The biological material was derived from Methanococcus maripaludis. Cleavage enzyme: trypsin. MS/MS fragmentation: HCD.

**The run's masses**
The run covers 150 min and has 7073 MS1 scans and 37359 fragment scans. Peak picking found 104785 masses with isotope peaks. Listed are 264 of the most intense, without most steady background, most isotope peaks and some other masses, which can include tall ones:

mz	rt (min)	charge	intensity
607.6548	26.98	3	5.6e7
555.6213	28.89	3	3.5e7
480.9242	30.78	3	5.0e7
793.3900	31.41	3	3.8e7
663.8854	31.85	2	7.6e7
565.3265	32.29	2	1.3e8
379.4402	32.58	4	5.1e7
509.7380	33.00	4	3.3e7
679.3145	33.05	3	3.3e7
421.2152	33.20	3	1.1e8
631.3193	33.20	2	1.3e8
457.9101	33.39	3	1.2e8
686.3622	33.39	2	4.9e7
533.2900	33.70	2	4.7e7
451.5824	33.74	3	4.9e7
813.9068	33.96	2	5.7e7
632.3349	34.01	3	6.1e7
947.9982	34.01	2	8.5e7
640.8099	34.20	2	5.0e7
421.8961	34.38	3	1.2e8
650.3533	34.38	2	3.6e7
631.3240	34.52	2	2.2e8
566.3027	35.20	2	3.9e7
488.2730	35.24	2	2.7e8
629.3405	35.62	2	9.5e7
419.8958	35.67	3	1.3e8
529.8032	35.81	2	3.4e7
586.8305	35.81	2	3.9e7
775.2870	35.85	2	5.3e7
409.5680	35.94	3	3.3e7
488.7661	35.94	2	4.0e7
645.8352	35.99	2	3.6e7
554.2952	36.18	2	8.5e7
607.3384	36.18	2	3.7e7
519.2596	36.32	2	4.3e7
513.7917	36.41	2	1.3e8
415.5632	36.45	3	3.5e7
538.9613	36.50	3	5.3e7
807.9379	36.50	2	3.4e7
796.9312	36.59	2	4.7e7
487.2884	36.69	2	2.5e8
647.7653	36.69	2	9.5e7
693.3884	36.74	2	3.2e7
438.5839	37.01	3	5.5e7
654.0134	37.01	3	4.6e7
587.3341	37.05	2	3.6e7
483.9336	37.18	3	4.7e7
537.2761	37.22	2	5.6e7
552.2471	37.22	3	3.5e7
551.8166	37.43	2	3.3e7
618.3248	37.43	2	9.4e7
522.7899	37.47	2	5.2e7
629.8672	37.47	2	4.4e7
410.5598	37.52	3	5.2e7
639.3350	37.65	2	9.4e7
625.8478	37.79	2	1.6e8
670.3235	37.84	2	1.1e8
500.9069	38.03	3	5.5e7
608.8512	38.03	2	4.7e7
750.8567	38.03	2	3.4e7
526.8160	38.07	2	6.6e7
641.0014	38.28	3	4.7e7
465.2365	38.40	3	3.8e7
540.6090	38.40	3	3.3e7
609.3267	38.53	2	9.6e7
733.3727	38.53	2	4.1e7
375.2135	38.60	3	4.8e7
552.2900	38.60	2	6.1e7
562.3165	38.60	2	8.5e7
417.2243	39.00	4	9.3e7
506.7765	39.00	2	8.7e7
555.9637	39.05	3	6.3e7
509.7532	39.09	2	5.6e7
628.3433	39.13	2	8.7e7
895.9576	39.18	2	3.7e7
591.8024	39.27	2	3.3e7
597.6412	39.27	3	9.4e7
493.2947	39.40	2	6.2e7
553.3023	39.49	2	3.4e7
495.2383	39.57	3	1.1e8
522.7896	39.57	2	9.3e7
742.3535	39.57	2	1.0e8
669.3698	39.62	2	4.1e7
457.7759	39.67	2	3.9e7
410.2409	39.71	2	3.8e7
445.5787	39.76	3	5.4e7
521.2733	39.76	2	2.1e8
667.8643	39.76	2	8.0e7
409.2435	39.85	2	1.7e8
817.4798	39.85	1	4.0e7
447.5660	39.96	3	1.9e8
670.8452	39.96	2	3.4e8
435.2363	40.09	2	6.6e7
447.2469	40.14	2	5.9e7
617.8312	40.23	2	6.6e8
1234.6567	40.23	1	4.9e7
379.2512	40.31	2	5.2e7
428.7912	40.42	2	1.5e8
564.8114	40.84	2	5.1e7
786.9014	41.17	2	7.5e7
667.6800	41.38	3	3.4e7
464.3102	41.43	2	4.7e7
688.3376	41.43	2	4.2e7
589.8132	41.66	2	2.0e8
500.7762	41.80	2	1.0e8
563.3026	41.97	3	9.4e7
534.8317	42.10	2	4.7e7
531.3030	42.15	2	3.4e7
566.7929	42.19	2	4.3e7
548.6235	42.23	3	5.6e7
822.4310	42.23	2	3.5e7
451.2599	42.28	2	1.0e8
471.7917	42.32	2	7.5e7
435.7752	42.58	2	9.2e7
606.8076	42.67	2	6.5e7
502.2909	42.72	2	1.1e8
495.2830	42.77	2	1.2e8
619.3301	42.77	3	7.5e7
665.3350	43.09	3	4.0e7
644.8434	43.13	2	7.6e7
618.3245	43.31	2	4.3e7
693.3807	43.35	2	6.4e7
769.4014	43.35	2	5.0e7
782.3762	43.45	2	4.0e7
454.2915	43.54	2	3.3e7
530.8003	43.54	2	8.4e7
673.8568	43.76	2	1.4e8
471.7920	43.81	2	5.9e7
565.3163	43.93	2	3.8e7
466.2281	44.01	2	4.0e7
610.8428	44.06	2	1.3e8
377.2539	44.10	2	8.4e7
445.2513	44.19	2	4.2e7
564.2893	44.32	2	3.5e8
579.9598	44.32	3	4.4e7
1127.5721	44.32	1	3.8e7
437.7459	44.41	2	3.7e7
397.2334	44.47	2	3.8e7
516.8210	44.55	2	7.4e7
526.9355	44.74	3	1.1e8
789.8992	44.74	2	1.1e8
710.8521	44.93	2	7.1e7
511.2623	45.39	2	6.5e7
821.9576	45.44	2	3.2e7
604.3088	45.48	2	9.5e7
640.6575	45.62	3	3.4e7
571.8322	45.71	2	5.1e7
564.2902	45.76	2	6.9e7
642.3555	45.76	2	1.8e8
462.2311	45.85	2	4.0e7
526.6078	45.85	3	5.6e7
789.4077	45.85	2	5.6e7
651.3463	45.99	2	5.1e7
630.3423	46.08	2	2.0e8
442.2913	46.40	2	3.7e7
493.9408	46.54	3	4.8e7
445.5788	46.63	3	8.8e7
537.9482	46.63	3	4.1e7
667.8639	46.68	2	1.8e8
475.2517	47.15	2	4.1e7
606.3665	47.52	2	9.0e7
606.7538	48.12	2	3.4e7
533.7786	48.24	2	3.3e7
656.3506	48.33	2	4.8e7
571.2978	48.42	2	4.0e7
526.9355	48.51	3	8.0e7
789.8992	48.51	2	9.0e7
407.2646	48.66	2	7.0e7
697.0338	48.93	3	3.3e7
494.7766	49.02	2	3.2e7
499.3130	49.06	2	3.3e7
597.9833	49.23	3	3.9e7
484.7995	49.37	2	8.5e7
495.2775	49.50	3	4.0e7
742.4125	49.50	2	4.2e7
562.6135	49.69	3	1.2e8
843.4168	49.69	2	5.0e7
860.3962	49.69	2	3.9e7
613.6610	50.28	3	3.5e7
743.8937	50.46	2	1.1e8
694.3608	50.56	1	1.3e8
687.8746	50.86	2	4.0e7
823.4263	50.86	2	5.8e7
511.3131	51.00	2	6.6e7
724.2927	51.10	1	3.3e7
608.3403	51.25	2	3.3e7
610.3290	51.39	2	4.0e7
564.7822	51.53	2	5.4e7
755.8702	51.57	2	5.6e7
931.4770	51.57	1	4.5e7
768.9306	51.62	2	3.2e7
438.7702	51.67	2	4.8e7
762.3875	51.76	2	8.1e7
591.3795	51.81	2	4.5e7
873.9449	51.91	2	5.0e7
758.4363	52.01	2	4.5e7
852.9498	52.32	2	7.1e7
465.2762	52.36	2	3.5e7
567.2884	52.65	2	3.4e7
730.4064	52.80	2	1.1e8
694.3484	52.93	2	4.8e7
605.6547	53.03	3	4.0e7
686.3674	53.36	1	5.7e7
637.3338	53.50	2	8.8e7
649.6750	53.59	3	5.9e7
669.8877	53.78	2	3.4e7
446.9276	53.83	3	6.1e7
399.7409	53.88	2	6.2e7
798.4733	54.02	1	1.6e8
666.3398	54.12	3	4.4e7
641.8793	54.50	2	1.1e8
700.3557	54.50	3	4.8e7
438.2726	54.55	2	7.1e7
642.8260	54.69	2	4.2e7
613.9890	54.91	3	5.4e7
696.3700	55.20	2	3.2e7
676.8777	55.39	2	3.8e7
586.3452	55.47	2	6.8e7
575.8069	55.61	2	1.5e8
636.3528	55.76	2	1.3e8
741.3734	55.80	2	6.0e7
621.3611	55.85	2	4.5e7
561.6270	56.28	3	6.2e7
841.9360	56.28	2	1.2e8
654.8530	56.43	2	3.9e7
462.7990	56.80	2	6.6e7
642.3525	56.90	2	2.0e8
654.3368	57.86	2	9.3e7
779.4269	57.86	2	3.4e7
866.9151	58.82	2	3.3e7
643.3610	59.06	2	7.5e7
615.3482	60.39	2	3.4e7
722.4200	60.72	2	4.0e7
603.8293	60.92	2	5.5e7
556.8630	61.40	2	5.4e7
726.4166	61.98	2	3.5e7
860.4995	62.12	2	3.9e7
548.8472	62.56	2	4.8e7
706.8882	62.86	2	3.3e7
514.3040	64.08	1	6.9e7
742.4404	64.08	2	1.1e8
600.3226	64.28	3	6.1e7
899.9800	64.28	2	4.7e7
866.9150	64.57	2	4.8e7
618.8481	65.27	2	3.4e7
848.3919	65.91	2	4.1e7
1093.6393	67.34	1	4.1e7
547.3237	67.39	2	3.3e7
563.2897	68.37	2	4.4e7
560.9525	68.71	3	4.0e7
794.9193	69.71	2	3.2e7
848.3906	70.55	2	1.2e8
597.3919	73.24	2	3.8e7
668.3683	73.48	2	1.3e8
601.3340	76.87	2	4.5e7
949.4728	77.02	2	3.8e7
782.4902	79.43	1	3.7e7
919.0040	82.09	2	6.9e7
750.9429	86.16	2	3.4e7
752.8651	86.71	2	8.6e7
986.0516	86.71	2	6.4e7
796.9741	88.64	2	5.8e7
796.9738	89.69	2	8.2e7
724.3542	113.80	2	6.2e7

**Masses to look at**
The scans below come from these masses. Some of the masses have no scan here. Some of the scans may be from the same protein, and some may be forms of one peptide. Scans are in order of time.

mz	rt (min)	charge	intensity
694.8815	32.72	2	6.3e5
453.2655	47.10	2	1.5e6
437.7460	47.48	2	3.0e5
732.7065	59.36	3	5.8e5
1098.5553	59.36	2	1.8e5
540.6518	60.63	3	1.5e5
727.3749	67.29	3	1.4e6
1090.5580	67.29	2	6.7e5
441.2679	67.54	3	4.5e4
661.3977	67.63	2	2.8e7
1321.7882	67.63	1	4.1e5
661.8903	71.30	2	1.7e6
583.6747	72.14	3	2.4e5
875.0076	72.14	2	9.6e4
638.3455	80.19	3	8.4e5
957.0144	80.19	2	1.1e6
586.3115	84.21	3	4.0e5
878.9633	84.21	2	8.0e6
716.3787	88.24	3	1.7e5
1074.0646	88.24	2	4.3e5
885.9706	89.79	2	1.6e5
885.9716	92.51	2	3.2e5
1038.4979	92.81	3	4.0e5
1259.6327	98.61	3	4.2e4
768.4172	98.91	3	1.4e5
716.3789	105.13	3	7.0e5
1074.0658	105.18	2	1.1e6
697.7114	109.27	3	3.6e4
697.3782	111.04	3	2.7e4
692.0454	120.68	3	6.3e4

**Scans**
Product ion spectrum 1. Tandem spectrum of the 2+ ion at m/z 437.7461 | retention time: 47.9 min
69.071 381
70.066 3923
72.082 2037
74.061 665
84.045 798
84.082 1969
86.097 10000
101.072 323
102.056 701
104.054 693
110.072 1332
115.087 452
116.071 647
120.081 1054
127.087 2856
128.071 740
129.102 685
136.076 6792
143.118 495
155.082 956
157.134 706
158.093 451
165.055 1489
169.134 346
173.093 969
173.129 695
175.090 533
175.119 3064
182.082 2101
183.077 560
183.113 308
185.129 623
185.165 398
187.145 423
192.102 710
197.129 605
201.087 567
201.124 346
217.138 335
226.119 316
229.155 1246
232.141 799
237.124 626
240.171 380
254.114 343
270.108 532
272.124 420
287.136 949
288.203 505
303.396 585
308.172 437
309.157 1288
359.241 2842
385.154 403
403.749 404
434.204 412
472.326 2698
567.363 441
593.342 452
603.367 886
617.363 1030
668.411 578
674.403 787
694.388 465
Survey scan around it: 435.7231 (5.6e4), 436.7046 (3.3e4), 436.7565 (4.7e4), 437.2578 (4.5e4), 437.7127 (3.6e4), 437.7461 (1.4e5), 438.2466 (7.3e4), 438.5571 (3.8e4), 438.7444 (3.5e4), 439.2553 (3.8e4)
Suggested sequence: EAAMIALR
Certainty: firm
Also possible: n/a
Protein: Transitional endoplasmic reticulum ATPase (HNP88_000152, A0A7J9P876)
Assignments: 175.119 is y1; 288.203 is y2; 359.241 is y3; 472.326 is y4; 603.367 is y5; 674.403 is y6; 201.087 is b2; 272.124 is b3; 158.093 is y1-NH3; 183.077 is b2-H2O; 254.114 is b3-H2O; 385.154 is b4-H2O; 102.056 is a1; 173.093 is a2; 84.045 is Imm-E-H2O; 86.097 is Imm-L/I; 104.054 is Imm-M

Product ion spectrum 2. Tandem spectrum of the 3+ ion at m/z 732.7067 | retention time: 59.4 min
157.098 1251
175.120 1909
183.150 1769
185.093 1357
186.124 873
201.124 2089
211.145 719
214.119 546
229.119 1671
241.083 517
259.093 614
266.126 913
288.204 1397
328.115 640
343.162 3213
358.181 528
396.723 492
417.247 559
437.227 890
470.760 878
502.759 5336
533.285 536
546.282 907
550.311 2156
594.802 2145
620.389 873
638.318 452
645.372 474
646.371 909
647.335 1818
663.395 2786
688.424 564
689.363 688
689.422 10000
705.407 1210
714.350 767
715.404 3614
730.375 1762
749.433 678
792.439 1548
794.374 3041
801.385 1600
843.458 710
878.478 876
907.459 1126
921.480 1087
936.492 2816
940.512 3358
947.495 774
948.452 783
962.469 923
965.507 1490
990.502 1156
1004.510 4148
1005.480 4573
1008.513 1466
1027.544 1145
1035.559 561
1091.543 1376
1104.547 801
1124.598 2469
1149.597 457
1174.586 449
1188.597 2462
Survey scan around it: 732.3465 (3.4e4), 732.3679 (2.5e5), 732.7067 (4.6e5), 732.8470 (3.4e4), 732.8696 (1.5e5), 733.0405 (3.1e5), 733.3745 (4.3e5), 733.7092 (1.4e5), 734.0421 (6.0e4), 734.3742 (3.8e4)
Suggested sequence: HQK[Carbamyl]LIEESPSPIM[Oxidation]TEELR
Certainty: good
Also possible: n/a
Protein: Pyruvate carboxylase subunit A (HNP85_001784, A0A7J9NL27)
Assignments: 175.120 is y1; 288.204 is y2; 417.247 is y3; 647.335 is y5; 794.374 is y6; 907.459 is y7; 1004.510 is y8; 502.759 is y8^2; 1091.543 is y9; 1188.597 is y10; 594.802 is y10^2; 638.318 is y11^2; 266.126 is b2; 437.227 is b3; 550.311 is b4; 663.395 is b5; 792.439 is b6; 396.723 is b6^2; 921.480 is b7; 1008.513 is b8; 730.375 is y6-CH4SO; 843.458 is y7-CH4SO; 940.512 is y8-CH4SO; 470.760 is y8-CH4SO^2; 1027.544 is y9-CH4SO; 1124.598 is y10-CH4SO; 533.285 is b4-NH3; 646.371 is b5-NH3; 990.502 is b8-H2O; 1174.586 is b10-H2O; 157.098 is int. SP-CO; 183.150 is int. PI-CO; 185.093 is int. SP; 211.145 is int. PI; 241.083 is int. EE-H2O; 259.093 is int. EE; 358.181 is int. PIM[Oxidation]

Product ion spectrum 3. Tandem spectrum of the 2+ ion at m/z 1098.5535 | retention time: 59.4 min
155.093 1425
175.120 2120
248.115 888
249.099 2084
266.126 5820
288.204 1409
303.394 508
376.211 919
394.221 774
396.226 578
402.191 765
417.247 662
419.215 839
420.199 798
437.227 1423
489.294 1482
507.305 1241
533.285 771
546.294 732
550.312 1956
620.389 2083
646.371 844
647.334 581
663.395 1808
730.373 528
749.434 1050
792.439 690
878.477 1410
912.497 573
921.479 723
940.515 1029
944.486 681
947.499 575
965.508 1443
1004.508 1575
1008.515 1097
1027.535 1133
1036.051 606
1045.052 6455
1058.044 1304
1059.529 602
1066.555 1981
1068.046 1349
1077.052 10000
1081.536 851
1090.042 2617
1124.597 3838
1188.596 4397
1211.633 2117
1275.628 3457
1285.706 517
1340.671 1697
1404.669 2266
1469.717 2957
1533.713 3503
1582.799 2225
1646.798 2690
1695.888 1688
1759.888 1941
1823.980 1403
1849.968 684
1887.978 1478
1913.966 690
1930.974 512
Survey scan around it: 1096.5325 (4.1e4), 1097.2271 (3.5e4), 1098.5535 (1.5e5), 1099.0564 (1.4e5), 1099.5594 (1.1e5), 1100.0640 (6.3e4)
The same neutral mass as scan 2, at another charge and at about the same time. Recurring here: that scan's b7, b8, y1, y2, y3, y5, y8 and y10.
Suggested sequence: HQK[Carbamyl]LIEESPSPIM[Oxidation]TEELR
Certainty: good
Also possible: n/a
Protein: Pyruvate carboxylase subunit A (HNP85_001784, A0A7J9NL27)
Assignments: 175.120 is y1; 288.204 is y2; 417.247 is y3; 546.294 is y4; 647.334 is y5; 1004.508 is y8; 1188.596 is y10; 1275.628 is y11; 1404.669 is y12; 1533.713 is y13; 1646.798 is y14; 1759.888 is y15; 1930.974 is y16; 266.126 is b2; 437.227 is b3; 550.312 is b4; 663.395 is b5; 792.439 is b6; 921.479 is b7; 1008.515 is b8; 730.373 is y6-CH4SO; 940.515 is y8-CH4SO; 1124.597 is y10-CH4SO; 1211.633 is y11-CH4SO; 1340.671 is y12-CH4SO; 1469.717 is y13-CH4SO; 1582.799 is y14-CH4SO; 1695.888 is y15-CH4SO; 1913.966 is y16-NH3; 248.115 is b2-H2O; 249.099 is b2-NH3; 419.215 is b3-H2O; 420.199 is b3-NH3; 533.285 is b4-NH3; 646.371 is b5-NH3; 1066.555 is precursor-CH4SO^2; 1090.042 is precursor-NH3^2

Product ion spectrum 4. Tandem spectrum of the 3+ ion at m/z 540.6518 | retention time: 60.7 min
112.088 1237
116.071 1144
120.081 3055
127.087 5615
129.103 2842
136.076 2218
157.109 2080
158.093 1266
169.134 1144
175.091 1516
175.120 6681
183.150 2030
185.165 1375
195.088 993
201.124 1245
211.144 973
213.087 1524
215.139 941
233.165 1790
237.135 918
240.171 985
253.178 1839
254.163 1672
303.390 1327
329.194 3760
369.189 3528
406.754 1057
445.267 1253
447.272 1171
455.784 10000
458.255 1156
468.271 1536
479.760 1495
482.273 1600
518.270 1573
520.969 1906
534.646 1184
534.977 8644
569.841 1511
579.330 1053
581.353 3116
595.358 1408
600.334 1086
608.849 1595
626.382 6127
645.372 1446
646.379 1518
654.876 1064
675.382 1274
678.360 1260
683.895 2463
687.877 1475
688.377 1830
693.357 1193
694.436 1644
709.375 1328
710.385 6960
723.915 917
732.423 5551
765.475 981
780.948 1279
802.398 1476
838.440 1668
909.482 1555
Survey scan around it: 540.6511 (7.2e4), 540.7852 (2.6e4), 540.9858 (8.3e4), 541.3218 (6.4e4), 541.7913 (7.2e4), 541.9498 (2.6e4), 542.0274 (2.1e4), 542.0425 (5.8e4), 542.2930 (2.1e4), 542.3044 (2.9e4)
Suggested sequence: RPDILDQALLRPGR
Certainty: firm
Also possible: n/a
Protein: Transitional endoplasmic reticulum ATPase (HNP88_000152, A0A7J9P876)
Assignments: 175.120 is y1; 329.194 is y3; 455.784 is y8^2; 569.841 is y10^2; 626.382 is y11^2; 683.895 is y12^2; 732.423 is y13^2; 254.163 is b2; 369.189 is b3; 482.273 is b4; 595.358 is b5; 710.385 is b6; 838.440 is b7; 909.482 is b8; 646.379 is b11^2; 157.109 is y1-H2O; 158.093 is y1-NH3; 468.271 is y4-NH3; 581.353 is y5-NH3; 694.436 is y6-NH3; 765.475 is y7-NH3; 447.272 is y8-NH3^2; 675.382 is y12-NH3^2; 723.915 is y13-NH3^2; 237.135 is b2-NH3; 693.357 is b6-NH3; 534.646 is precursor-H2O^3; 534.977 is precursor-NH3^3; 213.087 is int. PD; 112.088 is Imm-R-NH3

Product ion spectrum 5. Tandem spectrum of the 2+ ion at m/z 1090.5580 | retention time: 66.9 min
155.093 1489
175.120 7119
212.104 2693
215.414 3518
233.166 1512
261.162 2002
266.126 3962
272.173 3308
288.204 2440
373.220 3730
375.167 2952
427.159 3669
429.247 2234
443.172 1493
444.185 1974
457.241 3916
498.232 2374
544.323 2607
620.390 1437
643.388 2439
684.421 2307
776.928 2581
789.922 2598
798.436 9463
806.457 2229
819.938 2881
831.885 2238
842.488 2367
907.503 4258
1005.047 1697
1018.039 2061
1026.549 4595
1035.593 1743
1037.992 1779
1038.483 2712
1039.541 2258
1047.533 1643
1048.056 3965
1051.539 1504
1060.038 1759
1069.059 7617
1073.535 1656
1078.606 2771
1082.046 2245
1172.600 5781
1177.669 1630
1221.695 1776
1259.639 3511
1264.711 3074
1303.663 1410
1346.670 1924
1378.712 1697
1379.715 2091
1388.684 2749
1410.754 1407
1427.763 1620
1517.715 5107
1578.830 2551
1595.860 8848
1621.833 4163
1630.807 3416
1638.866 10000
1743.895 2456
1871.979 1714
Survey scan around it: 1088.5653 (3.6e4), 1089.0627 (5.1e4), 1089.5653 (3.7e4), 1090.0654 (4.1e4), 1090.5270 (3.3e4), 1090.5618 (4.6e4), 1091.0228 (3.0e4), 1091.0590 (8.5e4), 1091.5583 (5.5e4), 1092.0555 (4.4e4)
Compared with scan 3, the neutral mass is about 15.99 Da lighter. Recurring here: that scan's b2, y1 and y2. Shifted by that mass: scan 3's y10 to 1172.600, y11 to 1259.639, y12 to 1388.684, y13 to 1517.715, y14 to 1630.807.
Suggested sequence: HQK[Carbamyl]LIEESPSPIMTEELR
Certainty: good
Also possible: n/a
Protein: Pyruvate carboxylase subunit A (HNP85_001784, A0A7J9NL27)
Assignments: 175.120 is y1; 288.204 is y2; 1172.600 is y10; 1259.639 is y11; 1388.684 is y12; 1517.715 is y13; 1630.807 is y14; 1743.895 is y15; 266.126 is b2; 1082.046 is precursor-NH3^2

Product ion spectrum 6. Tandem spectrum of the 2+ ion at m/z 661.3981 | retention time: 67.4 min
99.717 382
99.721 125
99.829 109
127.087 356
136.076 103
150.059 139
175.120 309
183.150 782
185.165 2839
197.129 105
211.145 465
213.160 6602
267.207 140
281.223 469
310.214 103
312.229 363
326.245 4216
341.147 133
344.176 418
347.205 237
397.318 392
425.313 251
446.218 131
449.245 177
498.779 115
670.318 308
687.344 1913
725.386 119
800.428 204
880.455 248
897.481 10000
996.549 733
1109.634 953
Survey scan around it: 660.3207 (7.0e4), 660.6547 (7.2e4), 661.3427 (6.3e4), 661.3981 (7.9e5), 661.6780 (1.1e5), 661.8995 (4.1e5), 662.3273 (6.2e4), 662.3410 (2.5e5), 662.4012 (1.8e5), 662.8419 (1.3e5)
Suggested sequence: IVLVPIPNETAR
Certainty: firm
Also possible: n/a
Protein: Transitional endoplasmic reticulum ATPase (HNP88_000152, A0A7J9P876)
Assignments: 175.120 is y1; 347.205 is y3; 687.344 is y6; 344.176 is y6^2; 800.428 is y7; 897.481 is y8; 449.245 is y8^2; 996.549 is y9; 498.779 is y9^2; 1109.634 is y10; 213.160 is b2; 326.245 is b3; 425.313 is b4; 670.318 is y6-NH3; 880.455 is y8-NH3; 185.165 is a2; 397.318 is a4; 183.150 is int. PI-CO; 197.129 is int. VP; 211.145 is int. PI; 310.214 is int. LVP; 312.229 is int. VLV; 341.147 is int. PNE

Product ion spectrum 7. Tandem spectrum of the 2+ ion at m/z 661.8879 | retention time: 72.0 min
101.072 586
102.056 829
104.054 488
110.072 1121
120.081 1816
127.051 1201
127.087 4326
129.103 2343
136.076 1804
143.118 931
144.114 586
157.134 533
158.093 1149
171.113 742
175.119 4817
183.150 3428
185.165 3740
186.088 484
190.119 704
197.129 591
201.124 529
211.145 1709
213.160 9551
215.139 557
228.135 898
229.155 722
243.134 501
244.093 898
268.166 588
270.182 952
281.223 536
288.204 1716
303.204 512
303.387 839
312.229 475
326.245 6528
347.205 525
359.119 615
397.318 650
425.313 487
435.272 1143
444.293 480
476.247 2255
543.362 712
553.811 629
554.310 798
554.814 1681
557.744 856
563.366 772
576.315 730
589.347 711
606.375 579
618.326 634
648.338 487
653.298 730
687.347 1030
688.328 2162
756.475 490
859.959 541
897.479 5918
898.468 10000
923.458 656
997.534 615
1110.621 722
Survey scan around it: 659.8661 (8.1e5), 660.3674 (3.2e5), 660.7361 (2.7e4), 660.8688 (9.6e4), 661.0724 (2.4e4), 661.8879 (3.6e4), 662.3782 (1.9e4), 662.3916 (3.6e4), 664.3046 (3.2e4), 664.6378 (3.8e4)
Compared with scan 6, this peptide measures about 0.98 Da heavier. Shared peaks include scan 6's b2, b3, b4, y1 and y3. Moved by the same mass: that scan's y6 to 688.328, y8 to 898.468, y9 to 997.534, y10 to 1110.621.
Suggested sequence: IVLVPIPN[Deamidated]ETAR
Certainty: firm
Also possible: n/a
Protein: Transitional endoplasmic reticulum ATPase (HNP88_000152, A0A7J9P876)
Assignments: 175.119 is y1; 347.205 is y3; 476.247 is y4; 688.328 is y6; 898.468 is y8; 997.534 is y9; 1110.621 is y10; 213.160 is b2; 326.245 is b3; 425.313 is b4; 158.093 is y1-NH3; 185.165 is a2; 397.318 is a4; 183.150 is int. PI-CO; 197.129 is int. VP; 211.145 is int. PI; 312.229 is int. VLV; 102.056 is Imm-E

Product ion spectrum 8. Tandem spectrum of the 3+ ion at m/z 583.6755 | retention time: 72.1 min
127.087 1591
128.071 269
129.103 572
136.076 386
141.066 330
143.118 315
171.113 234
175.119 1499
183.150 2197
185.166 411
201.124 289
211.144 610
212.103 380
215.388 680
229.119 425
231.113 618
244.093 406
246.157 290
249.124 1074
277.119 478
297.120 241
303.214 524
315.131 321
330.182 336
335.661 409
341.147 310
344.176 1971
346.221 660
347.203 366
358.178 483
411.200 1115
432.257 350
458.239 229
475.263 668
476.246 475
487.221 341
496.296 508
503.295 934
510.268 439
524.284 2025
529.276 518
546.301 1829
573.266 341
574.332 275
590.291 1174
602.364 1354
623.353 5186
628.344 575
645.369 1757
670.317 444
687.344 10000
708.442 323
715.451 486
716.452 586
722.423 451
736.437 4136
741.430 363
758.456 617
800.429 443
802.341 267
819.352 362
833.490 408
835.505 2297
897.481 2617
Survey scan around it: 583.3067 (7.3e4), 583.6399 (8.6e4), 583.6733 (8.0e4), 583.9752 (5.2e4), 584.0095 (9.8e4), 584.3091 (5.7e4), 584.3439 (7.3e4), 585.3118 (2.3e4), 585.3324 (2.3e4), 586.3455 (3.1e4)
Against scan 6, this peptide measures about 427.22 Da heavier. The peaks in common include scan 6's y1, y3, y6, y6^2, y7 and y8.
Suggested sequence: [Carbamyl]-LDRIVLVPIPNETAR
Certainty: good
Also possible: n/a
Protein: Transitional endoplasmic reticulum ATPase (HNP88_000152, A0A7J9P876)
Assignments: 175.119 is y1; 246.157 is y2; 347.203 is y3; 476.246 is y4; 590.291 is y5; 687.344 is y6; 344.176 is y6^2; 800.429 is y7; 897.481 is y8; 330.182 is y3-NH3; 458.239 is y4-H2O; 573.266 is y5-NH3; 670.317 is y6-NH3; 335.661 is y6-NH3^2; 411.200 is b3-NH3; 524.284 is b4-NH3; 623.353 is b5-NH3; 736.437 is b6-NH3; 835.505 is b7-NH3; 129.103 is a1; 183.150 is int. PI-CO; 211.144 is int. PI; 212.103 is int. PN; 244.093 is int. NE; 341.147 is int. PNE

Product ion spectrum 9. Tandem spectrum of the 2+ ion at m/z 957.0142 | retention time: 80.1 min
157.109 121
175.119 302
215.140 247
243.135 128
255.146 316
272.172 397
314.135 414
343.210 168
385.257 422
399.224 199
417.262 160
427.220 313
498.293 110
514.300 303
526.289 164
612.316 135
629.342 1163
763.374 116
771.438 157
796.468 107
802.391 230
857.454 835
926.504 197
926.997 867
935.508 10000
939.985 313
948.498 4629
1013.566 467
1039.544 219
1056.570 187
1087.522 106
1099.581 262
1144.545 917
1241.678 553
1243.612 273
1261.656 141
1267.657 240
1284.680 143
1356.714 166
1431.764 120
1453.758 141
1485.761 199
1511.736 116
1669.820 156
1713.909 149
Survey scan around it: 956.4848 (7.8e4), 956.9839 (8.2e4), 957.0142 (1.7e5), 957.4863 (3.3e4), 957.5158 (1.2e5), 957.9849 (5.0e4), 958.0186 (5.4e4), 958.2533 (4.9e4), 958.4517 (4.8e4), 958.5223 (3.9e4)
Suggested sequence: RFLPDIDLEK[Carbamyl]EEIPR
Certainty: good
Also possible: n/a
Protein: Transitional endoplasmic reticulum ATPase (HNP88_000152, A0A7J9P876)
Assignments: 175.119 is y1; 272.172 is y2; 385.257 is y3; 514.300 is y4; 1056.570 is y8; 1284.680 is y10; 417.262 is b3; 629.342 is b5; 857.454 is b7; 1099.581 is b9; 157.109 is y1-H2O; 255.146 is y2-NH3; 1039.544 is y8-NH3; 1267.657 is y10-NH3; 612.316 is b5-NH3; 1511.736 is b12-NH3; 948.498 is precursor-NH3^2

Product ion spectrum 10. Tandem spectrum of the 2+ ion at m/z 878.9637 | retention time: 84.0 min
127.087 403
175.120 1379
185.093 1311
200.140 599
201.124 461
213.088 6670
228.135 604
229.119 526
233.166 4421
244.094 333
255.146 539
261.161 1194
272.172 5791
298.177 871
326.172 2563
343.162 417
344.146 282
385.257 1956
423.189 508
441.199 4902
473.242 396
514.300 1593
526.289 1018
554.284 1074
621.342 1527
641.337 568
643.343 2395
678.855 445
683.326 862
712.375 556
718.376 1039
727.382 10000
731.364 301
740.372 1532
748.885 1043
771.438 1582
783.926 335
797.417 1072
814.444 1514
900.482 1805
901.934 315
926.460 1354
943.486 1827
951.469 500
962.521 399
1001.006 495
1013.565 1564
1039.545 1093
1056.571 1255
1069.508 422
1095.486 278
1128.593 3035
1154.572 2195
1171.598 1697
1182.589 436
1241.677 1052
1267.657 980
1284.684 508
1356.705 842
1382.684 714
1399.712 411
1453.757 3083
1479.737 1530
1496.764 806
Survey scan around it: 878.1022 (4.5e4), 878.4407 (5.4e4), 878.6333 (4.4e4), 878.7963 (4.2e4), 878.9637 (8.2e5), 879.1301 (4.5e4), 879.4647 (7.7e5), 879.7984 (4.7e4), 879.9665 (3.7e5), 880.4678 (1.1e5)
Against scan 9, this peptide measures about 156.10 Da lighter. Recurring here: scan 9's y1, y2, y3, y4, y8 and y10. Moved by the same mass: that scan's b3 to 261.161 (b2 here), b5 to 473.242 (b4 here), b9 to 943.486 (b8 here).
Suggested sequence: FLPDIDLEK[Carbamyl]EEIPR
Certainty: good
Also possible: n/a
Protein: Transitional endoplasmic reticulum ATPase (HNP88_000152, A0A7J9P876)
Assignments: 175.120 is y1; 272.172 is y2; 385.257 is y3; 514.300 is y4; 643.343 is y5; 1056.571 is y8; 1171.598 is y9; 1284.684 is y10; 1399.712 is y11; 1496.764 is y12; 748.885 is y12^2; 261.161 is b2; 473.242 is b4; 814.444 is b7; 943.486 is b8; 255.146 is y2-NH3; 797.417 is y6-NH3; 926.460 is y7-NH3; 1039.545 is y8-NH3; 1154.572 is y9-NH3; 1267.657 is y10-NH3; 1382.684 is y11-NH3; 1479.737 is y12-NH3; 740.372 is y12-NH3^2; 233.166 is a2; 185.093 is int. PD-CO; 201.124 is int. DI-CO; 213.088 is int. PD; 229.119 is int. DI; 326.172 is int. LPD; 344.146 is int. DID; 441.199 is int. PDID; 554.284 is int. PDIDL; 683.326 is int. PDIDLE

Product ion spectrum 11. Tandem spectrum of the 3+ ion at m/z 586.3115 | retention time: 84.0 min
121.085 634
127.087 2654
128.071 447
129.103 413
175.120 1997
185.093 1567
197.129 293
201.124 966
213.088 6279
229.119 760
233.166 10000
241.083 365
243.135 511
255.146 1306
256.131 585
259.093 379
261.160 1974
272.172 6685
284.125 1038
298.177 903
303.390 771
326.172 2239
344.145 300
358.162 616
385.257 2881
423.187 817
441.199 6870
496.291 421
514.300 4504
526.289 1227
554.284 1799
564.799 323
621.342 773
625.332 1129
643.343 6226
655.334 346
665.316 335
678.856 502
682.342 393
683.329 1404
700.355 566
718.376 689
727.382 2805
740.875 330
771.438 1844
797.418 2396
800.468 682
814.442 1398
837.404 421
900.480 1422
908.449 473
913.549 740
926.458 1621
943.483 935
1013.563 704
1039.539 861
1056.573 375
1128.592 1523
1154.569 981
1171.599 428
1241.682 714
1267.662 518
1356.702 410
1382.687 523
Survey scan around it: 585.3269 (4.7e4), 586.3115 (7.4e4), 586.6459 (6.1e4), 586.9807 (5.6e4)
The same neutral mass and time as scan 10, whose b7, b8, y2, y3, y4, y5, y8 and y9 are here too. So this is probably the same peptide, although on its own this scan gives no match.
Suggested sequence: unassigned

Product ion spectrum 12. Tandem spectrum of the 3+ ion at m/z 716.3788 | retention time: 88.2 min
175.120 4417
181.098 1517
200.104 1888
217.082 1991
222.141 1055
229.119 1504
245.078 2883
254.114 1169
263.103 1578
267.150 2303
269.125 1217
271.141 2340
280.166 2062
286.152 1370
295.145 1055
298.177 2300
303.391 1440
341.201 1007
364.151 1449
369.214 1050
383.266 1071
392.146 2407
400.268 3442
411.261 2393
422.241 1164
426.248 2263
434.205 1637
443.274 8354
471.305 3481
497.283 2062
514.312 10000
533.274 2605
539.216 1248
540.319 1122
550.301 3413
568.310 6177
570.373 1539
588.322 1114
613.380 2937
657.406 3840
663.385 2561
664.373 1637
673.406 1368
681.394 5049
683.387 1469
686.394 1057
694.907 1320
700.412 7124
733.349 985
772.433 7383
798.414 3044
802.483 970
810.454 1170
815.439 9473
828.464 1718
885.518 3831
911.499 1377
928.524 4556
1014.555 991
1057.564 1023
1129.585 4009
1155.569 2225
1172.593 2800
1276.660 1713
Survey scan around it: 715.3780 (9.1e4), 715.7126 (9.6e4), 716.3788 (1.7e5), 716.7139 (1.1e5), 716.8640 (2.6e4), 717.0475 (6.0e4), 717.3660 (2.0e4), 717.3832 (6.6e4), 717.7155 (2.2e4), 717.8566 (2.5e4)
Suggested sequence: QAAPTVIFFDEIDSVAPK[Carbamyl]R
Certainty: good
Also possible: n/a
Protein: Transitional endoplasmic reticulum ATPase (HNP88_000152, A0A7J9P876)
Assignments: 175.120 is y1; 443.274 is y3; 222.141 is y3^2; 514.312 is y4; 613.380 is y5; 700.412 is y6; 815.439 is y7; 928.524 is y8; 1057.564 is y9; 1172.593 is y10; 200.104 is b2; 271.141 is b3; 568.310 is b6; 681.394 is b7; 828.464 is b8; 426.248 is y3-NH3; 497.283 is y4-NH3; 683.387 is y6-NH3; 798.414 is y7-NH3; 911.499 is y8-NH3; 1155.569 is y10-NH3; 254.114 is b3-NH3; 550.301 is b6-H2O; 663.385 is b7-H2O; 664.373 is b7-NH3; 810.454 is b8-H2O; 540.319 is a6; 217.082 is int. DE-CO; 229.119 is int. ID; 245.078 is int. DE; 263.103 is int. FD; 267.150 is int. FF-CO; 280.166 is int. PTV-H2O; 295.145 is int. FF; 298.177 is int. PTV; 369.214 is int. APTV; 392.146 is int. FDE; 411.261 is int. PTVI; 539.216 is int. FFDE

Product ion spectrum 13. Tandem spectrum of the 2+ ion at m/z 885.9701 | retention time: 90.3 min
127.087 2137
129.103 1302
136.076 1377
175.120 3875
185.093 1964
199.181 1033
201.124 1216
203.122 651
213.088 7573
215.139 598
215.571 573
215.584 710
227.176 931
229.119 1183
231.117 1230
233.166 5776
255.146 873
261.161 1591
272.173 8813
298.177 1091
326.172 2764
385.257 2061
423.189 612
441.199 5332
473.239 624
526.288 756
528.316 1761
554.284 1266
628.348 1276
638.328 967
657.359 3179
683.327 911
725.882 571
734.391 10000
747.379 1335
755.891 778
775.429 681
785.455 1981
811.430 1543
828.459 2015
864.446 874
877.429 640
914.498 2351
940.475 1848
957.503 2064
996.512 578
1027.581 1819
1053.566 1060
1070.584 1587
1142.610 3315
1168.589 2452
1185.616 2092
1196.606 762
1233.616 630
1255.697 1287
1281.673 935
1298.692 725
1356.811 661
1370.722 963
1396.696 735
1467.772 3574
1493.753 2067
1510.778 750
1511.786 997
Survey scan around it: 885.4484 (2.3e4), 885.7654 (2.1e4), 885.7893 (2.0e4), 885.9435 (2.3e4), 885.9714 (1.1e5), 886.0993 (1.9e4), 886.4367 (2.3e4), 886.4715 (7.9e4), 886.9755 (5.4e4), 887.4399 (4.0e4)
Suggested sequence: FLPDIDLEK[Carbamidomethyl]EEIPR
Certainty: speculative
Also possible: FLPDIDLEKEE[Carbamidomethyl]IPR (speculative); FLPDIDLEKE[Carbamidomethyl]EIPR (speculative)
These differ only in where the modification sits.
Protein: Transitional endoplasmic reticulum ATPase (HNP88_000152, A0A7J9P876), if the peptide is right
Assignments, assuming the first: 175.120 is y1; 272.173 is y2; 385.257 is y3; 828.459 is y6; 957.503 is y7; 1070.584 is y8; 1185.616 is y9; 1298.692 is y10; 1510.778 is y12; 755.891 is y12^2; 261.161 is b2; 473.239 is b4; 255.146 is y2-NH3; 811.430 is y6-NH3; 940.475 is y7-NH3; 1053.566 is y8-NH3; 1168.589 is y9-NH3; 1281.673 is y10-NH3; 1396.696 is y11-NH3; 1493.753 is y12-NH3; 747.379 is y12-NH3^2; 233.166 is a2; 326.172 is int. LPD; 441.199 is int. PDID; 554.284 is int. PDIDL; 683.327 is int. PDIDLE; 1511.786 is y12 M+1

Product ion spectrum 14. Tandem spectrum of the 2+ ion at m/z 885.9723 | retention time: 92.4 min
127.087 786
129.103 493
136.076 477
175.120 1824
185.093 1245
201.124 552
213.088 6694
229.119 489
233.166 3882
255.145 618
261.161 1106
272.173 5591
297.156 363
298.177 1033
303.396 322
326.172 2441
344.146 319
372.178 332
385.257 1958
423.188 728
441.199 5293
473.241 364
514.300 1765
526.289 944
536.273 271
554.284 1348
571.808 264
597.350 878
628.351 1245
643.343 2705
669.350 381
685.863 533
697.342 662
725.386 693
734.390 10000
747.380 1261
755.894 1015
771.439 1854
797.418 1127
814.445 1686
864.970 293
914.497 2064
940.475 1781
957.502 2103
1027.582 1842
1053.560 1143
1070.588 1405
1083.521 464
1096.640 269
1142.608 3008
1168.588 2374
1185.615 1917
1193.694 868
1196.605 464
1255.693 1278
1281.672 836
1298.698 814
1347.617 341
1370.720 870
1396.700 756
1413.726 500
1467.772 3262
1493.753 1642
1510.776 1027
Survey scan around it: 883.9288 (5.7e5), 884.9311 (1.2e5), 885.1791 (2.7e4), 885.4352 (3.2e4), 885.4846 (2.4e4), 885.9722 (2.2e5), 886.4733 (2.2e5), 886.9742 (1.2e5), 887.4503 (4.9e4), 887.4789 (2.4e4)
Compared with scan 10, this peptide measures about 14.02 Da heavier. Shared peaks include scan 10's b2, b4, b7, y1, y2, y3, y4 and y5. Shifted by that mass: that scan's y8 to 1070.588, y9 to 1185.615, y10 to 1298.698, y11 to 1413.726, y12 to 1510.776.
Suggested sequence: FLPDIDLE[Carbamidomethyl]KEEIPR
Certainty: fair
Also possible: n/a
Protein: Transitional endoplasmic reticulum ATPase (HNP88_000152, A0A7J9P876), if the peptide is right
Assignments: 175.120 is y1; 272.173 is y2; 385.257 is y3; 514.300 is y4; 643.343 is y5; 771.439 is y6; 957.502 is y7; 1070.588 is y8; 1185.615 is y9; 1298.698 is y10; 1413.726 is y11; 1510.776 is y12; 755.894 is y12^2; 261.161 is b2; 473.241 is b4; 814.445 is b7; 255.145 is y2-NH3; 940.475 is y7-NH3; 1053.560 is y8-NH3; 1168.588 is y9-NH3; 1281.672 is y10-NH3; 1396.700 is y11-NH3; 1493.753 is y12-NH3; 747.380 is y12-NH3^2; 233.166 is a2; 185.093 is int. PD-CO; 201.124 is int. DI-CO; 213.088 is int. PD; 229.119 is int. DI; 326.172 is int. LPD; 344.146 is int. DID; 372.178 is int. EEI; 441.199 is int. PDID; 554.284 is int. PDIDL

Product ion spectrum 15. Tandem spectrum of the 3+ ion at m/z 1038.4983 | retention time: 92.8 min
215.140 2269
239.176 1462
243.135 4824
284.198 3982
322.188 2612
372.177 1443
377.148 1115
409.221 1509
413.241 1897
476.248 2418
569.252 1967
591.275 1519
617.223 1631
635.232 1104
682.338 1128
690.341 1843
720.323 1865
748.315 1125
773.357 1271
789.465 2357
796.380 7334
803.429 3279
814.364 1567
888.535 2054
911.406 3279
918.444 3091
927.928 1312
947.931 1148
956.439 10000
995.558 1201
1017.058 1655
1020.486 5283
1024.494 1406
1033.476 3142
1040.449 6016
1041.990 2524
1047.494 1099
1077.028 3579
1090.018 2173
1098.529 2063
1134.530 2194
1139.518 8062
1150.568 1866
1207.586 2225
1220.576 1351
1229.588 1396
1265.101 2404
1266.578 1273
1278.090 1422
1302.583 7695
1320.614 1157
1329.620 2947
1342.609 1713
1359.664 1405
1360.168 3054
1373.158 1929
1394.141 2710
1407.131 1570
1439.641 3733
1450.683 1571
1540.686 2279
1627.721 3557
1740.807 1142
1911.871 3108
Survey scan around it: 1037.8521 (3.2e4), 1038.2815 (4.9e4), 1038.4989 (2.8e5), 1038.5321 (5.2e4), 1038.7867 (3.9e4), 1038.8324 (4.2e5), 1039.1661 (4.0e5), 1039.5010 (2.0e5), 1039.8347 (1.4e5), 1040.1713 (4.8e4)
Suggested sequence: not identified

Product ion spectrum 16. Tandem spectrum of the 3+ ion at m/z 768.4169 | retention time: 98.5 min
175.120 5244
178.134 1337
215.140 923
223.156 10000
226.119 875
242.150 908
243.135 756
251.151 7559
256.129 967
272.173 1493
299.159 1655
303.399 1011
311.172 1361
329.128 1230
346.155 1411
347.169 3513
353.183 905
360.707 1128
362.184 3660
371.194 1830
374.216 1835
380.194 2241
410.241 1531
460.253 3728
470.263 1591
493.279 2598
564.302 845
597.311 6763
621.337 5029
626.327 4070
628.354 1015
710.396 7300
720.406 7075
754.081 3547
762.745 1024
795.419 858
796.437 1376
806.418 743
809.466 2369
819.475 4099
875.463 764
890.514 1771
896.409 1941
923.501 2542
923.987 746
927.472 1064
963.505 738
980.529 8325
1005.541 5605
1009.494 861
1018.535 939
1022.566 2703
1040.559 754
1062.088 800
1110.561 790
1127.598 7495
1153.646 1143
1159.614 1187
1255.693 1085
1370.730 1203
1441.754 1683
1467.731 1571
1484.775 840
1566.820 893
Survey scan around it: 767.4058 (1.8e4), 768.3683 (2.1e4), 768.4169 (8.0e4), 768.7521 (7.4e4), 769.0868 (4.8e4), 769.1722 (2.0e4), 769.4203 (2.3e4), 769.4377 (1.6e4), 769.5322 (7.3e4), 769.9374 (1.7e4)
Suggested sequence: HIEIQVVADK[Carbamyl]FGNVIHLGDR
Certainty: good
Also possible: n/a
Protein: Pyruvate carboxylase subunit A (HNP85_001784, A0A7J9NL27)
Assignments: 175.120 is y1; 347.169 is y3; 460.253 is y4; 597.311 is y5; 299.159 is y5^2; 710.396 is y6; 809.466 is y7; 923.501 is y8; 980.529 is y9; 1127.598 is y10; 564.302 is y10^2; 1484.775 is y13; 251.151 is b2; 380.194 is b3; 493.279 is b4; 621.337 is b5; 311.172 is b5^2; 720.406 is b6; 360.707 is b6^2; 819.475 is b7; 410.241 is b7^2; 890.514 is b8; 1005.541 is b9; 963.505 is y9-NH3; 1467.731 is y13-NH3; 1566.820 is y14-NH3; 1018.535 is y18-NH3^2; 362.184 is b3-H2O; 1159.614 is b10-NH3; 223.156 is a2; 762.745 is precursor-NH3^3; 215.140 is int. IE-CO; 242.150 is int. IQ; 243.135 is int. IE; 353.183 is int. EIQ-H2O; 371.194 is int. EIQ; 470.263 is int. EIQV

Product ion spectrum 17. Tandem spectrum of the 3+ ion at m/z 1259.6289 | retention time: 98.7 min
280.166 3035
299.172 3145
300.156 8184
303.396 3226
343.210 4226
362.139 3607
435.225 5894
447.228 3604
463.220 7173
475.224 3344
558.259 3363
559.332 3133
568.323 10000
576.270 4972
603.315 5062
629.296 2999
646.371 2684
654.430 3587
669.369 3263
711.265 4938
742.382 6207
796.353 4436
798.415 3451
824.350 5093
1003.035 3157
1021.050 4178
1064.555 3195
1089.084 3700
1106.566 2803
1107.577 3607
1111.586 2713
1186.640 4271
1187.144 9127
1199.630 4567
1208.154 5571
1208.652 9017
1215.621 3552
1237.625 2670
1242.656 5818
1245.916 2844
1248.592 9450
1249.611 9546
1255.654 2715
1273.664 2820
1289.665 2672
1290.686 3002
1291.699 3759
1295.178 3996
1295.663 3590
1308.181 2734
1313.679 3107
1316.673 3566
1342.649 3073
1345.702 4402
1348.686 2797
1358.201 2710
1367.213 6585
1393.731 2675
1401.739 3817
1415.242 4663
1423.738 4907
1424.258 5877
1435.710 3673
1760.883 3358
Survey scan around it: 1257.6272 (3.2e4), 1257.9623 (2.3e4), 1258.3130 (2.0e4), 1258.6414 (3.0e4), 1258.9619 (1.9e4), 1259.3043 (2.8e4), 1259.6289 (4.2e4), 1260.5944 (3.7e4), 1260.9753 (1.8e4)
Suggested sequence: none found

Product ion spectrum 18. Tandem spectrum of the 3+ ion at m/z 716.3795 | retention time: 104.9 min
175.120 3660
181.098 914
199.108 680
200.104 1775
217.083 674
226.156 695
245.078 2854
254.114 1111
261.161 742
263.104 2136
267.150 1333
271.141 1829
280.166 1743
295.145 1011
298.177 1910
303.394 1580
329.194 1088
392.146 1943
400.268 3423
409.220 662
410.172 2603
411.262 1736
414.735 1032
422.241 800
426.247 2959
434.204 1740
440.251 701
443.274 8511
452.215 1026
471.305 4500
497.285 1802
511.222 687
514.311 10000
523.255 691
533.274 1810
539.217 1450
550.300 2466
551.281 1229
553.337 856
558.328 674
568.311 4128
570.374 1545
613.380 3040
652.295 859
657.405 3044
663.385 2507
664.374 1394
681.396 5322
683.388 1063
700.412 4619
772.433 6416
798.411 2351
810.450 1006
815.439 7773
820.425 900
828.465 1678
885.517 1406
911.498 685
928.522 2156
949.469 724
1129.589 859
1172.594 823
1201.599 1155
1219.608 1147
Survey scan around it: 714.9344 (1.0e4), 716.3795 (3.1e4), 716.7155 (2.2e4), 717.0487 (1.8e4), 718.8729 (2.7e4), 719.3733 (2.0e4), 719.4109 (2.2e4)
The same precursor as scan 12, but 17 min later. Shared peaks include scan 12's y1, y3, y4, y5, y6, y7, y8 and y10.
Suggested sequence: QAAPTVIFFDEIDSVAPK[Carbamyl]R
Certainty: good
Also possible: n/a
Protein: Transitional endoplasmic reticulum ATPase (HNP88_000152, A0A7J9P876)
Assignments: 175.120 is y1; 443.274 is y3; 514.311 is y4; 613.380 is y5; 700.412 is y6; 815.439 is y7; 928.522 is y8; 1172.594 is y10; 200.104 is b2; 271.141 is b3; 568.311 is b6; 681.396 is b7; 828.465 is b8; 1219.608 is b11; 329.194 is y2-NH3; 426.247 is y3-NH3; 497.285 is y4-NH3; 683.388 is y6-NH3; 798.411 is y7-NH3; 911.498 is y8-NH3; 254.114 is b3-NH3; 452.215 is b5-NH3; 550.300 is b6-H2O; 551.281 is b6-NH3; 663.385 is b7-H2O; 664.374 is b7-NH3; 810.450 is b8-H2O; 1201.599 is b11-H2O; 181.098 is int. PT-H2O; 199.108 is int. PT; 217.083 is int. DE-CO; 245.078 is int. DE; 261.161 is int. IF; 263.104 is int. FD; 267.150 is int. FF-CO; 280.166 is int. PTV-H2O; 295.145 is int. FF; 298.177 is int. PTV; 392.146 is int. FDE; 410.172 is int. FFD; 411.262 is int. PTVI; 523.255 is int. IFFD; 539.217 is int. FFDE; 558.328 is int. PTVIF

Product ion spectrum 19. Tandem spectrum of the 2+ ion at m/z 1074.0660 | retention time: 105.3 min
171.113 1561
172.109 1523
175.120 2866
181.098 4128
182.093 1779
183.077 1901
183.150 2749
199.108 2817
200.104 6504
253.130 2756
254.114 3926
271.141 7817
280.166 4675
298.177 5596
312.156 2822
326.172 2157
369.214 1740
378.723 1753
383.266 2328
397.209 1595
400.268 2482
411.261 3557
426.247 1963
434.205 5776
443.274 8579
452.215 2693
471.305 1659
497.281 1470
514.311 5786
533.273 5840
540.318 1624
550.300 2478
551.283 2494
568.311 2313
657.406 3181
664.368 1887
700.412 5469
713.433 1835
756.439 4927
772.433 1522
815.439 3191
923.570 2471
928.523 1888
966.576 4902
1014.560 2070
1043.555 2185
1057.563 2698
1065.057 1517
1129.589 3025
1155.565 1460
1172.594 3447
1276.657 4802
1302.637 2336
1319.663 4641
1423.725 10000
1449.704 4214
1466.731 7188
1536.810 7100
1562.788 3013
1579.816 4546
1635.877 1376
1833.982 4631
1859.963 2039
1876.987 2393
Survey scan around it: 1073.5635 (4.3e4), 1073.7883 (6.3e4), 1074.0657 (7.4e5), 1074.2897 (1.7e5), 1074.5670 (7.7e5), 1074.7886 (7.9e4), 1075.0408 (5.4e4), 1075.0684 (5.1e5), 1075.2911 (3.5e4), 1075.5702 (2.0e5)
The same neutral mass as scan 18, at another charge and at about the same time. The peaks in common include that scan's b6, y1, y3, y4, y6, y7, y8 and y10.
Suggested sequence: QAAPTVIFFDEIDSVAPK[Carbamyl]R
Certainty: good
Also possible: n/a
Protein: Transitional endoplasmic reticulum ATPase (HNP88_000152, A0A7J9P876)
Assignments: 175.120 is y1; 443.274 is y3; 514.311 is y4; 700.412 is y6; 815.439 is y7; 928.523 is y8; 1057.563 is y9; 1172.594 is y10; 1319.663 is y11; 1466.731 is y12; 1579.816 is y13; 1876.987 is y16; 200.104 is b2; 271.141 is b3; 568.311 is b6; 426.247 is y3-NH3; 497.281 is y4-NH3; 1155.565 is y10-NH3; 1302.637 is y11-NH3; 1449.704 is y12-NH3; 1562.788 is y13-NH3; 1859.963 is y16-NH3; 182.093 is b2-H2O; 183.077 is b2-NH3; 253.130 is b3-H2O; 254.114 is b3-NH3; 452.215 is b5-NH3; 550.300 is b6-H2O; 551.283 is b6-NH3; 664.368 is b7-NH3; 172.109 is a2; 540.318 is a6; 1065.057 is precursor-H2O^2; 171.113 is int. VA; 181.098 is int. PT-H2O; 199.108 is int. PT; 280.166 is int. PTV-H2O; 298.177 is int. PTV; 369.214 is int. APTV; 411.261 is int. PTVI

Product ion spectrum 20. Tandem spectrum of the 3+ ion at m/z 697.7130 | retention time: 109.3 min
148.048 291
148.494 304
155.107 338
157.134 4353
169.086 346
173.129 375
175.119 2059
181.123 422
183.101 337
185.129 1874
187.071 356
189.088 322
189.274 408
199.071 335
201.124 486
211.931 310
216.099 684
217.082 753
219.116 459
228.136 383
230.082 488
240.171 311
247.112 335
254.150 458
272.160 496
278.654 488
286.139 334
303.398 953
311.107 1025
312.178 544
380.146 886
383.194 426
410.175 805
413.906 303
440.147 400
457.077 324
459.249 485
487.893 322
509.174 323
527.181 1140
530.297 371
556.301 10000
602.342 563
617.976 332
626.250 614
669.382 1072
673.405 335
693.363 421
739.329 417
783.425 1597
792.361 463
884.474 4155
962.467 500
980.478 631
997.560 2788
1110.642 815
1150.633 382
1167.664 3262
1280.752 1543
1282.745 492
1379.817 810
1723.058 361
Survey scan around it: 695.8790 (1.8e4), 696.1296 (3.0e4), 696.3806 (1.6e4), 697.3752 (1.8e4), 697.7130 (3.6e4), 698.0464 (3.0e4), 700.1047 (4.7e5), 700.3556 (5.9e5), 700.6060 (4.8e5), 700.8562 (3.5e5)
Suggested sequence: ALSEYM[Oxidation]VLGIITNIPFHR with an M+1 precursor
Certainty: firm
Also possible: n/a
Protein: Pyruvate carboxylase subunit A (HNP85_001784, A0A7J9NL27)
Assignments: 175.119 is y1; 312.178 is y2; 459.249 is y3; 556.301 is y4; 278.654 is y4^2; 669.382 is y5; 783.425 is y6; 884.474 is y7; 997.560 is y8; 1110.642 is y9; 1167.664 is y10; 1280.752 is y11; 1379.817 is y12; 185.129 is b2; 272.160 is b3; 980.478 is b9; 1150.633 is y10-NH3; 254.150 is b3-H2O; 383.194 is b4-H2O; 792.361 is b7-H2O; 962.467 is b9-H2O; 157.134 is a2; 173.129 is int. LS-CO; 189.088 is int. SE-CO; 199.071 is int. SE-H2O; 201.124 is int. LS; 216.099 is int. TN; 217.082 is int. SE; 219.116 is int. M[Oxidation]V-CO; 228.136 is int. NI; 247.112 is int. M[Oxidation]V; 311.107 is int. YM[Oxidation]; 380.146 is int. SEY; 410.175 is int. YM[Oxidation]V; 440.147 is int. EYM[Oxidation]; 527.181 is int. SEYM[Oxidation]

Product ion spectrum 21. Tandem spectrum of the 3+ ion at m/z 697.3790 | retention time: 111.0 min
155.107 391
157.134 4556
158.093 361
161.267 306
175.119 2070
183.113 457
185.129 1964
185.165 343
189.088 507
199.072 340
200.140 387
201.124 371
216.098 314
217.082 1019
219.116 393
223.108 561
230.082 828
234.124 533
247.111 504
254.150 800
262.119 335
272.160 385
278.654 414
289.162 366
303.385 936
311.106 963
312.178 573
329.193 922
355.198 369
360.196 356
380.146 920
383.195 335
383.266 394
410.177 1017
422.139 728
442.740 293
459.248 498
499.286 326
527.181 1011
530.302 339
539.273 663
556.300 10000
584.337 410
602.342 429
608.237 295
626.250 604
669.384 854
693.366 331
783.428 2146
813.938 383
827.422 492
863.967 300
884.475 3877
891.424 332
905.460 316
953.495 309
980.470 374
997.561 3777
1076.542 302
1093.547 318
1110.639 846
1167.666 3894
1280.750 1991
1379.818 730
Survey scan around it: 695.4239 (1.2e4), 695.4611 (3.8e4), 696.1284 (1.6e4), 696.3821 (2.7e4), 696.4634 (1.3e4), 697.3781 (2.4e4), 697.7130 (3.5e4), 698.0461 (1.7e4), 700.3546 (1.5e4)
Suggested sequence: ALSEYM[Oxidation]VLGIITNIPFHR
Certainty: firm
Also possible: n/a
Protein: Pyruvate carboxylase subunit A (HNP85_001784, A0A7J9NL27)
Assignments: 175.119 is y1; 312.178 is y2; 459.248 is y3; 556.300 is y4; 278.654 is y4^2; 669.384 is y5; 783.428 is y6; 884.475 is y7; 442.740 is y7^2; 997.561 is y8; 499.286 is y8^2; 1110.639 is y9; 1167.666 is y10; 584.337 is y10^2; 1280.750 is y11; 1379.818 is y12; 953.495 is y16^2; 185.129 is b2; 272.160 is b3; 980.470 is b9; 158.093 is y1-NH3; 539.273 is y4-NH3; 254.150 is b3-H2O; 383.195 is b4-H2O; 157.134 is a2; 183.113 is int. LS-H2O; 189.088 is int. SE-CO; 199.072 is int. SE-H2O; 201.124 is int. LS; 216.098 is int. TN; 217.082 is int. SE; 219.116 is int. M[Oxidation]V-CO; 247.111 is int. M[Oxidation]V; 311.106 is int. YM[Oxidation]; 360.196 is int. M[Oxidation]VL; 380.146 is int. SEY; 383.266 is int. VLGI; 410.177 is int. YM[Oxidation]V; 527.181 is int. SEYM[Oxidation]

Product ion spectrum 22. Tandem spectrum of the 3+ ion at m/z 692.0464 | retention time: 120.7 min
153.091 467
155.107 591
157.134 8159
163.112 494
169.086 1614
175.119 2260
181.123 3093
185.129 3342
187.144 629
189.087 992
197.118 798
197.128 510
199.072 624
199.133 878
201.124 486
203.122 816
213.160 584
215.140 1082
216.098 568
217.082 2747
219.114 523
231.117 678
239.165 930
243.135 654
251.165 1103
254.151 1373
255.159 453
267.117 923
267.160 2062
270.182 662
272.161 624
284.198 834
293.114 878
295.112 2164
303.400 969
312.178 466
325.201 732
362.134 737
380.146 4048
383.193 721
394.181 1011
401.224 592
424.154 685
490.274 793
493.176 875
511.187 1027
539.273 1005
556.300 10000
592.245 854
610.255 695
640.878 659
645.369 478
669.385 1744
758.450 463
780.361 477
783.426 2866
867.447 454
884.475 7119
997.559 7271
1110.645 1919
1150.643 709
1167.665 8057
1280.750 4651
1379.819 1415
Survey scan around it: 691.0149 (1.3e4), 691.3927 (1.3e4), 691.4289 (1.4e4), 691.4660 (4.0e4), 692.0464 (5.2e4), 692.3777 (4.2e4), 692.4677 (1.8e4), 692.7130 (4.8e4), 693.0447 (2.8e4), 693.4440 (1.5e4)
Against scan 21, this peptide measures about 16.00 Da lighter. Recurring here: scan 21's y5, y6, y7, y8, y9, y10, y11 and y12.
Suggested sequence: ALSEYMVLGIITNIPFHR
Certainty: firm
Also possible: n/a
Protein: Pyruvate carboxylase subunit A (HNP85_001784, A0A7J9NL27)
Assignments: 175.119 is y1; 312.178 is y2; 556.300 is y4; 669.385 is y5; 783.426 is y6; 884.475 is y7; 997.559 is y8; 1110.645 is y9; 1167.665 is y10; 1280.750 is y11; 640.878 is y11^2; 1379.819 is y12; 185.129 is b2; 272.161 is b3; 539.273 is y4-NH3; 867.447 is y7-NH3; 490.274 is y8-H2O^2; 1150.643 is y10-NH3; 254.151 is b3-H2O; 383.193 is b4-H2O; 157.134 is a2; 187.144 is int. IT-CO; 189.087 is int. SE-CO; 197.128 is int. IT-H2O; 199.072 is int. SE-H2O; 201.124 is int. LS; 203.122 is int. MV-CO; 213.160 is int. VL; 215.140 is int. IT; 216.098 is int. TN; 217.082 is int. SE; 231.117 is int. MV; 267.117 is int. YM-CO; 270.182 is int. VLG; 284.198 is int. LGI; 293.114 is int. EY; 295.112 is int. YM; 362.134 is int. SEY-H2O; 380.146 is int. SEY; 394.181 is int. YMV; 401.224 is int. MVLG; 424.154 is int. EYM; 511.187 is int. SEYM

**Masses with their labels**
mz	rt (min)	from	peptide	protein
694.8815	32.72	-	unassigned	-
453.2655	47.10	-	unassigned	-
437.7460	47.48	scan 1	EAAMIALR	Transitional endoplasmic reticulum ATPase (A0A7J9P876)
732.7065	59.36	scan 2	HQK[Carbamyl]LIEESPSPIM[Oxidation]TEELR	Pyruvate carboxylase subunit A (A0A7J9NL27)
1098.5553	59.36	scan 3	HQK[Carbamyl]LIEESPSPIM[Oxidation]TEELR	Pyruvate carboxylase subunit A (A0A7J9NL27)
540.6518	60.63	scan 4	RPDILDQALLRPGR	Transitional endoplasmic reticulum ATPase (A0A7J9P876)
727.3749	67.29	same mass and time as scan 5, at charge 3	HQK[Carbamyl]LIEESPSPIMTEELR	Pyruvate carboxylase subunit A (A0A7J9NL27)
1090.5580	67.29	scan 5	HQK[Carbamyl]LIEESPSPIMTEELR	Pyruvate carboxylase subunit A (A0A7J9NL27)
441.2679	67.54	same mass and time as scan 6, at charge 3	IVLVPIPNETAR	Transitional endoplasmic reticulum ATPase (A0A7J9P876)
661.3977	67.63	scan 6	IVLVPIPNETAR	Transitional endoplasmic reticulum ATPase (A0A7J9P876)
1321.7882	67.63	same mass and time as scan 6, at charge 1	IVLVPIPNETAR	Transitional endoplasmic reticulum ATPase (A0A7J9P876)
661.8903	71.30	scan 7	IVLVPIPN[Deamidated]ETAR	Transitional endoplasmic reticulum ATPase (A0A7J9P876)
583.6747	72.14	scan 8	[Carbamyl]-LDRIVLVPIPNETAR	Transitional endoplasmic reticulum ATPase (A0A7J9P876)
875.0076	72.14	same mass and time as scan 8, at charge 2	[Carbamyl]-LDRIVLVPIPNETAR	Transitional endoplasmic reticulum ATPase (A0A7J9P876)
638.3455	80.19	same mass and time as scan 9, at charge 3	RFLPDIDLEK[Carbamyl]EEIPR	Transitional endoplasmic reticulum ATPase (A0A7J9P876)
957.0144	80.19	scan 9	RFLPDIDLEK[Carbamyl]EEIPR	Transitional endoplasmic reticulum ATPase (A0A7J9P876)
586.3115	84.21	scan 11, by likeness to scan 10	FLPDIDLEK[Carbamyl]EEIPR	Transitional endoplasmic reticulum ATPase (A0A7J9P876)
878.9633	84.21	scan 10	FLPDIDLEK[Carbamyl]EEIPR	Transitional endoplasmic reticulum ATPase (A0A7J9P876)
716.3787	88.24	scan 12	QAAPTVIFFDEIDSVAPK[Carbamyl]R	Transitional endoplasmic reticulum ATPase (A0A7J9P876)
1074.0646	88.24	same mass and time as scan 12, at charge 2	QAAPTVIFFDEIDSVAPK[Carbamyl]R	Transitional endoplasmic reticulum ATPase (A0A7J9P876)
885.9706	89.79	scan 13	FLPDIDLEK[Carbamidomethyl]EEIPR (only a guess)	Transitional endoplasmic reticulum ATPase (A0A7J9P876), if the peptide is right
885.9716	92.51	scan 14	FLPDIDLE[Carbamidomethyl]KEEIPR (uncertain)	Transitional endoplasmic reticulum ATPase (A0A7J9P876), if the peptide is right
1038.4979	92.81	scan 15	unassigned	-
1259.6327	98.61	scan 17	unassigned	-
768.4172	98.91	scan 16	HIEIQVVADK[Carbamyl]FGNVIHLGDR	Pyruvate carboxylase subunit A (A0A7J9NL27)
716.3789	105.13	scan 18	QAAPTVIFFDEIDSVAPK[Carbamyl]R	Transitional endoplasmic reticulum ATPase (A0A7J9P876)
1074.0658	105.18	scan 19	QAAPTVIFFDEIDSVAPK[Carbamyl]R	Transitional endoplasmic reticulum ATPase (A0A7J9P876)
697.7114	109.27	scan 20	ALSEYM[Oxidation]VLGIITNIPFHR with an M+1 precursor	Pyruvate carboxylase subunit A (A0A7J9NL27)
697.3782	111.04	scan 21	ALSEYM[Oxidation]VLGIITNIPFHR	Pyruvate carboxylase subunit A (A0A7J9NL27)
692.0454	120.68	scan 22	ALSEYMVLGIITNIPFHR	Pyruvate carboxylase subunit A (A0A7J9NL27)

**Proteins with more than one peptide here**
- Scans 1, 4, 6, 7, 8, 9, 10, 12, 18 and 19: 7 peptides of Transitional endoplasmic reticulum ATPase (HNP88_000152, A0A7J9P876). These scans cover residues 455-469, 598-616, 654-682 and 722-729 of its 788 residues. Scans 13 and 14 may belong here too.
- Scans 2, 3, 5, 16, 20, 21 and 22: 3 peptides of Pyruvate carboxylase subunit A (HNP85_001784, A0A7J9NL27). These scans cover residues 208-227, 235-252 and 405-422 of its 501 residues.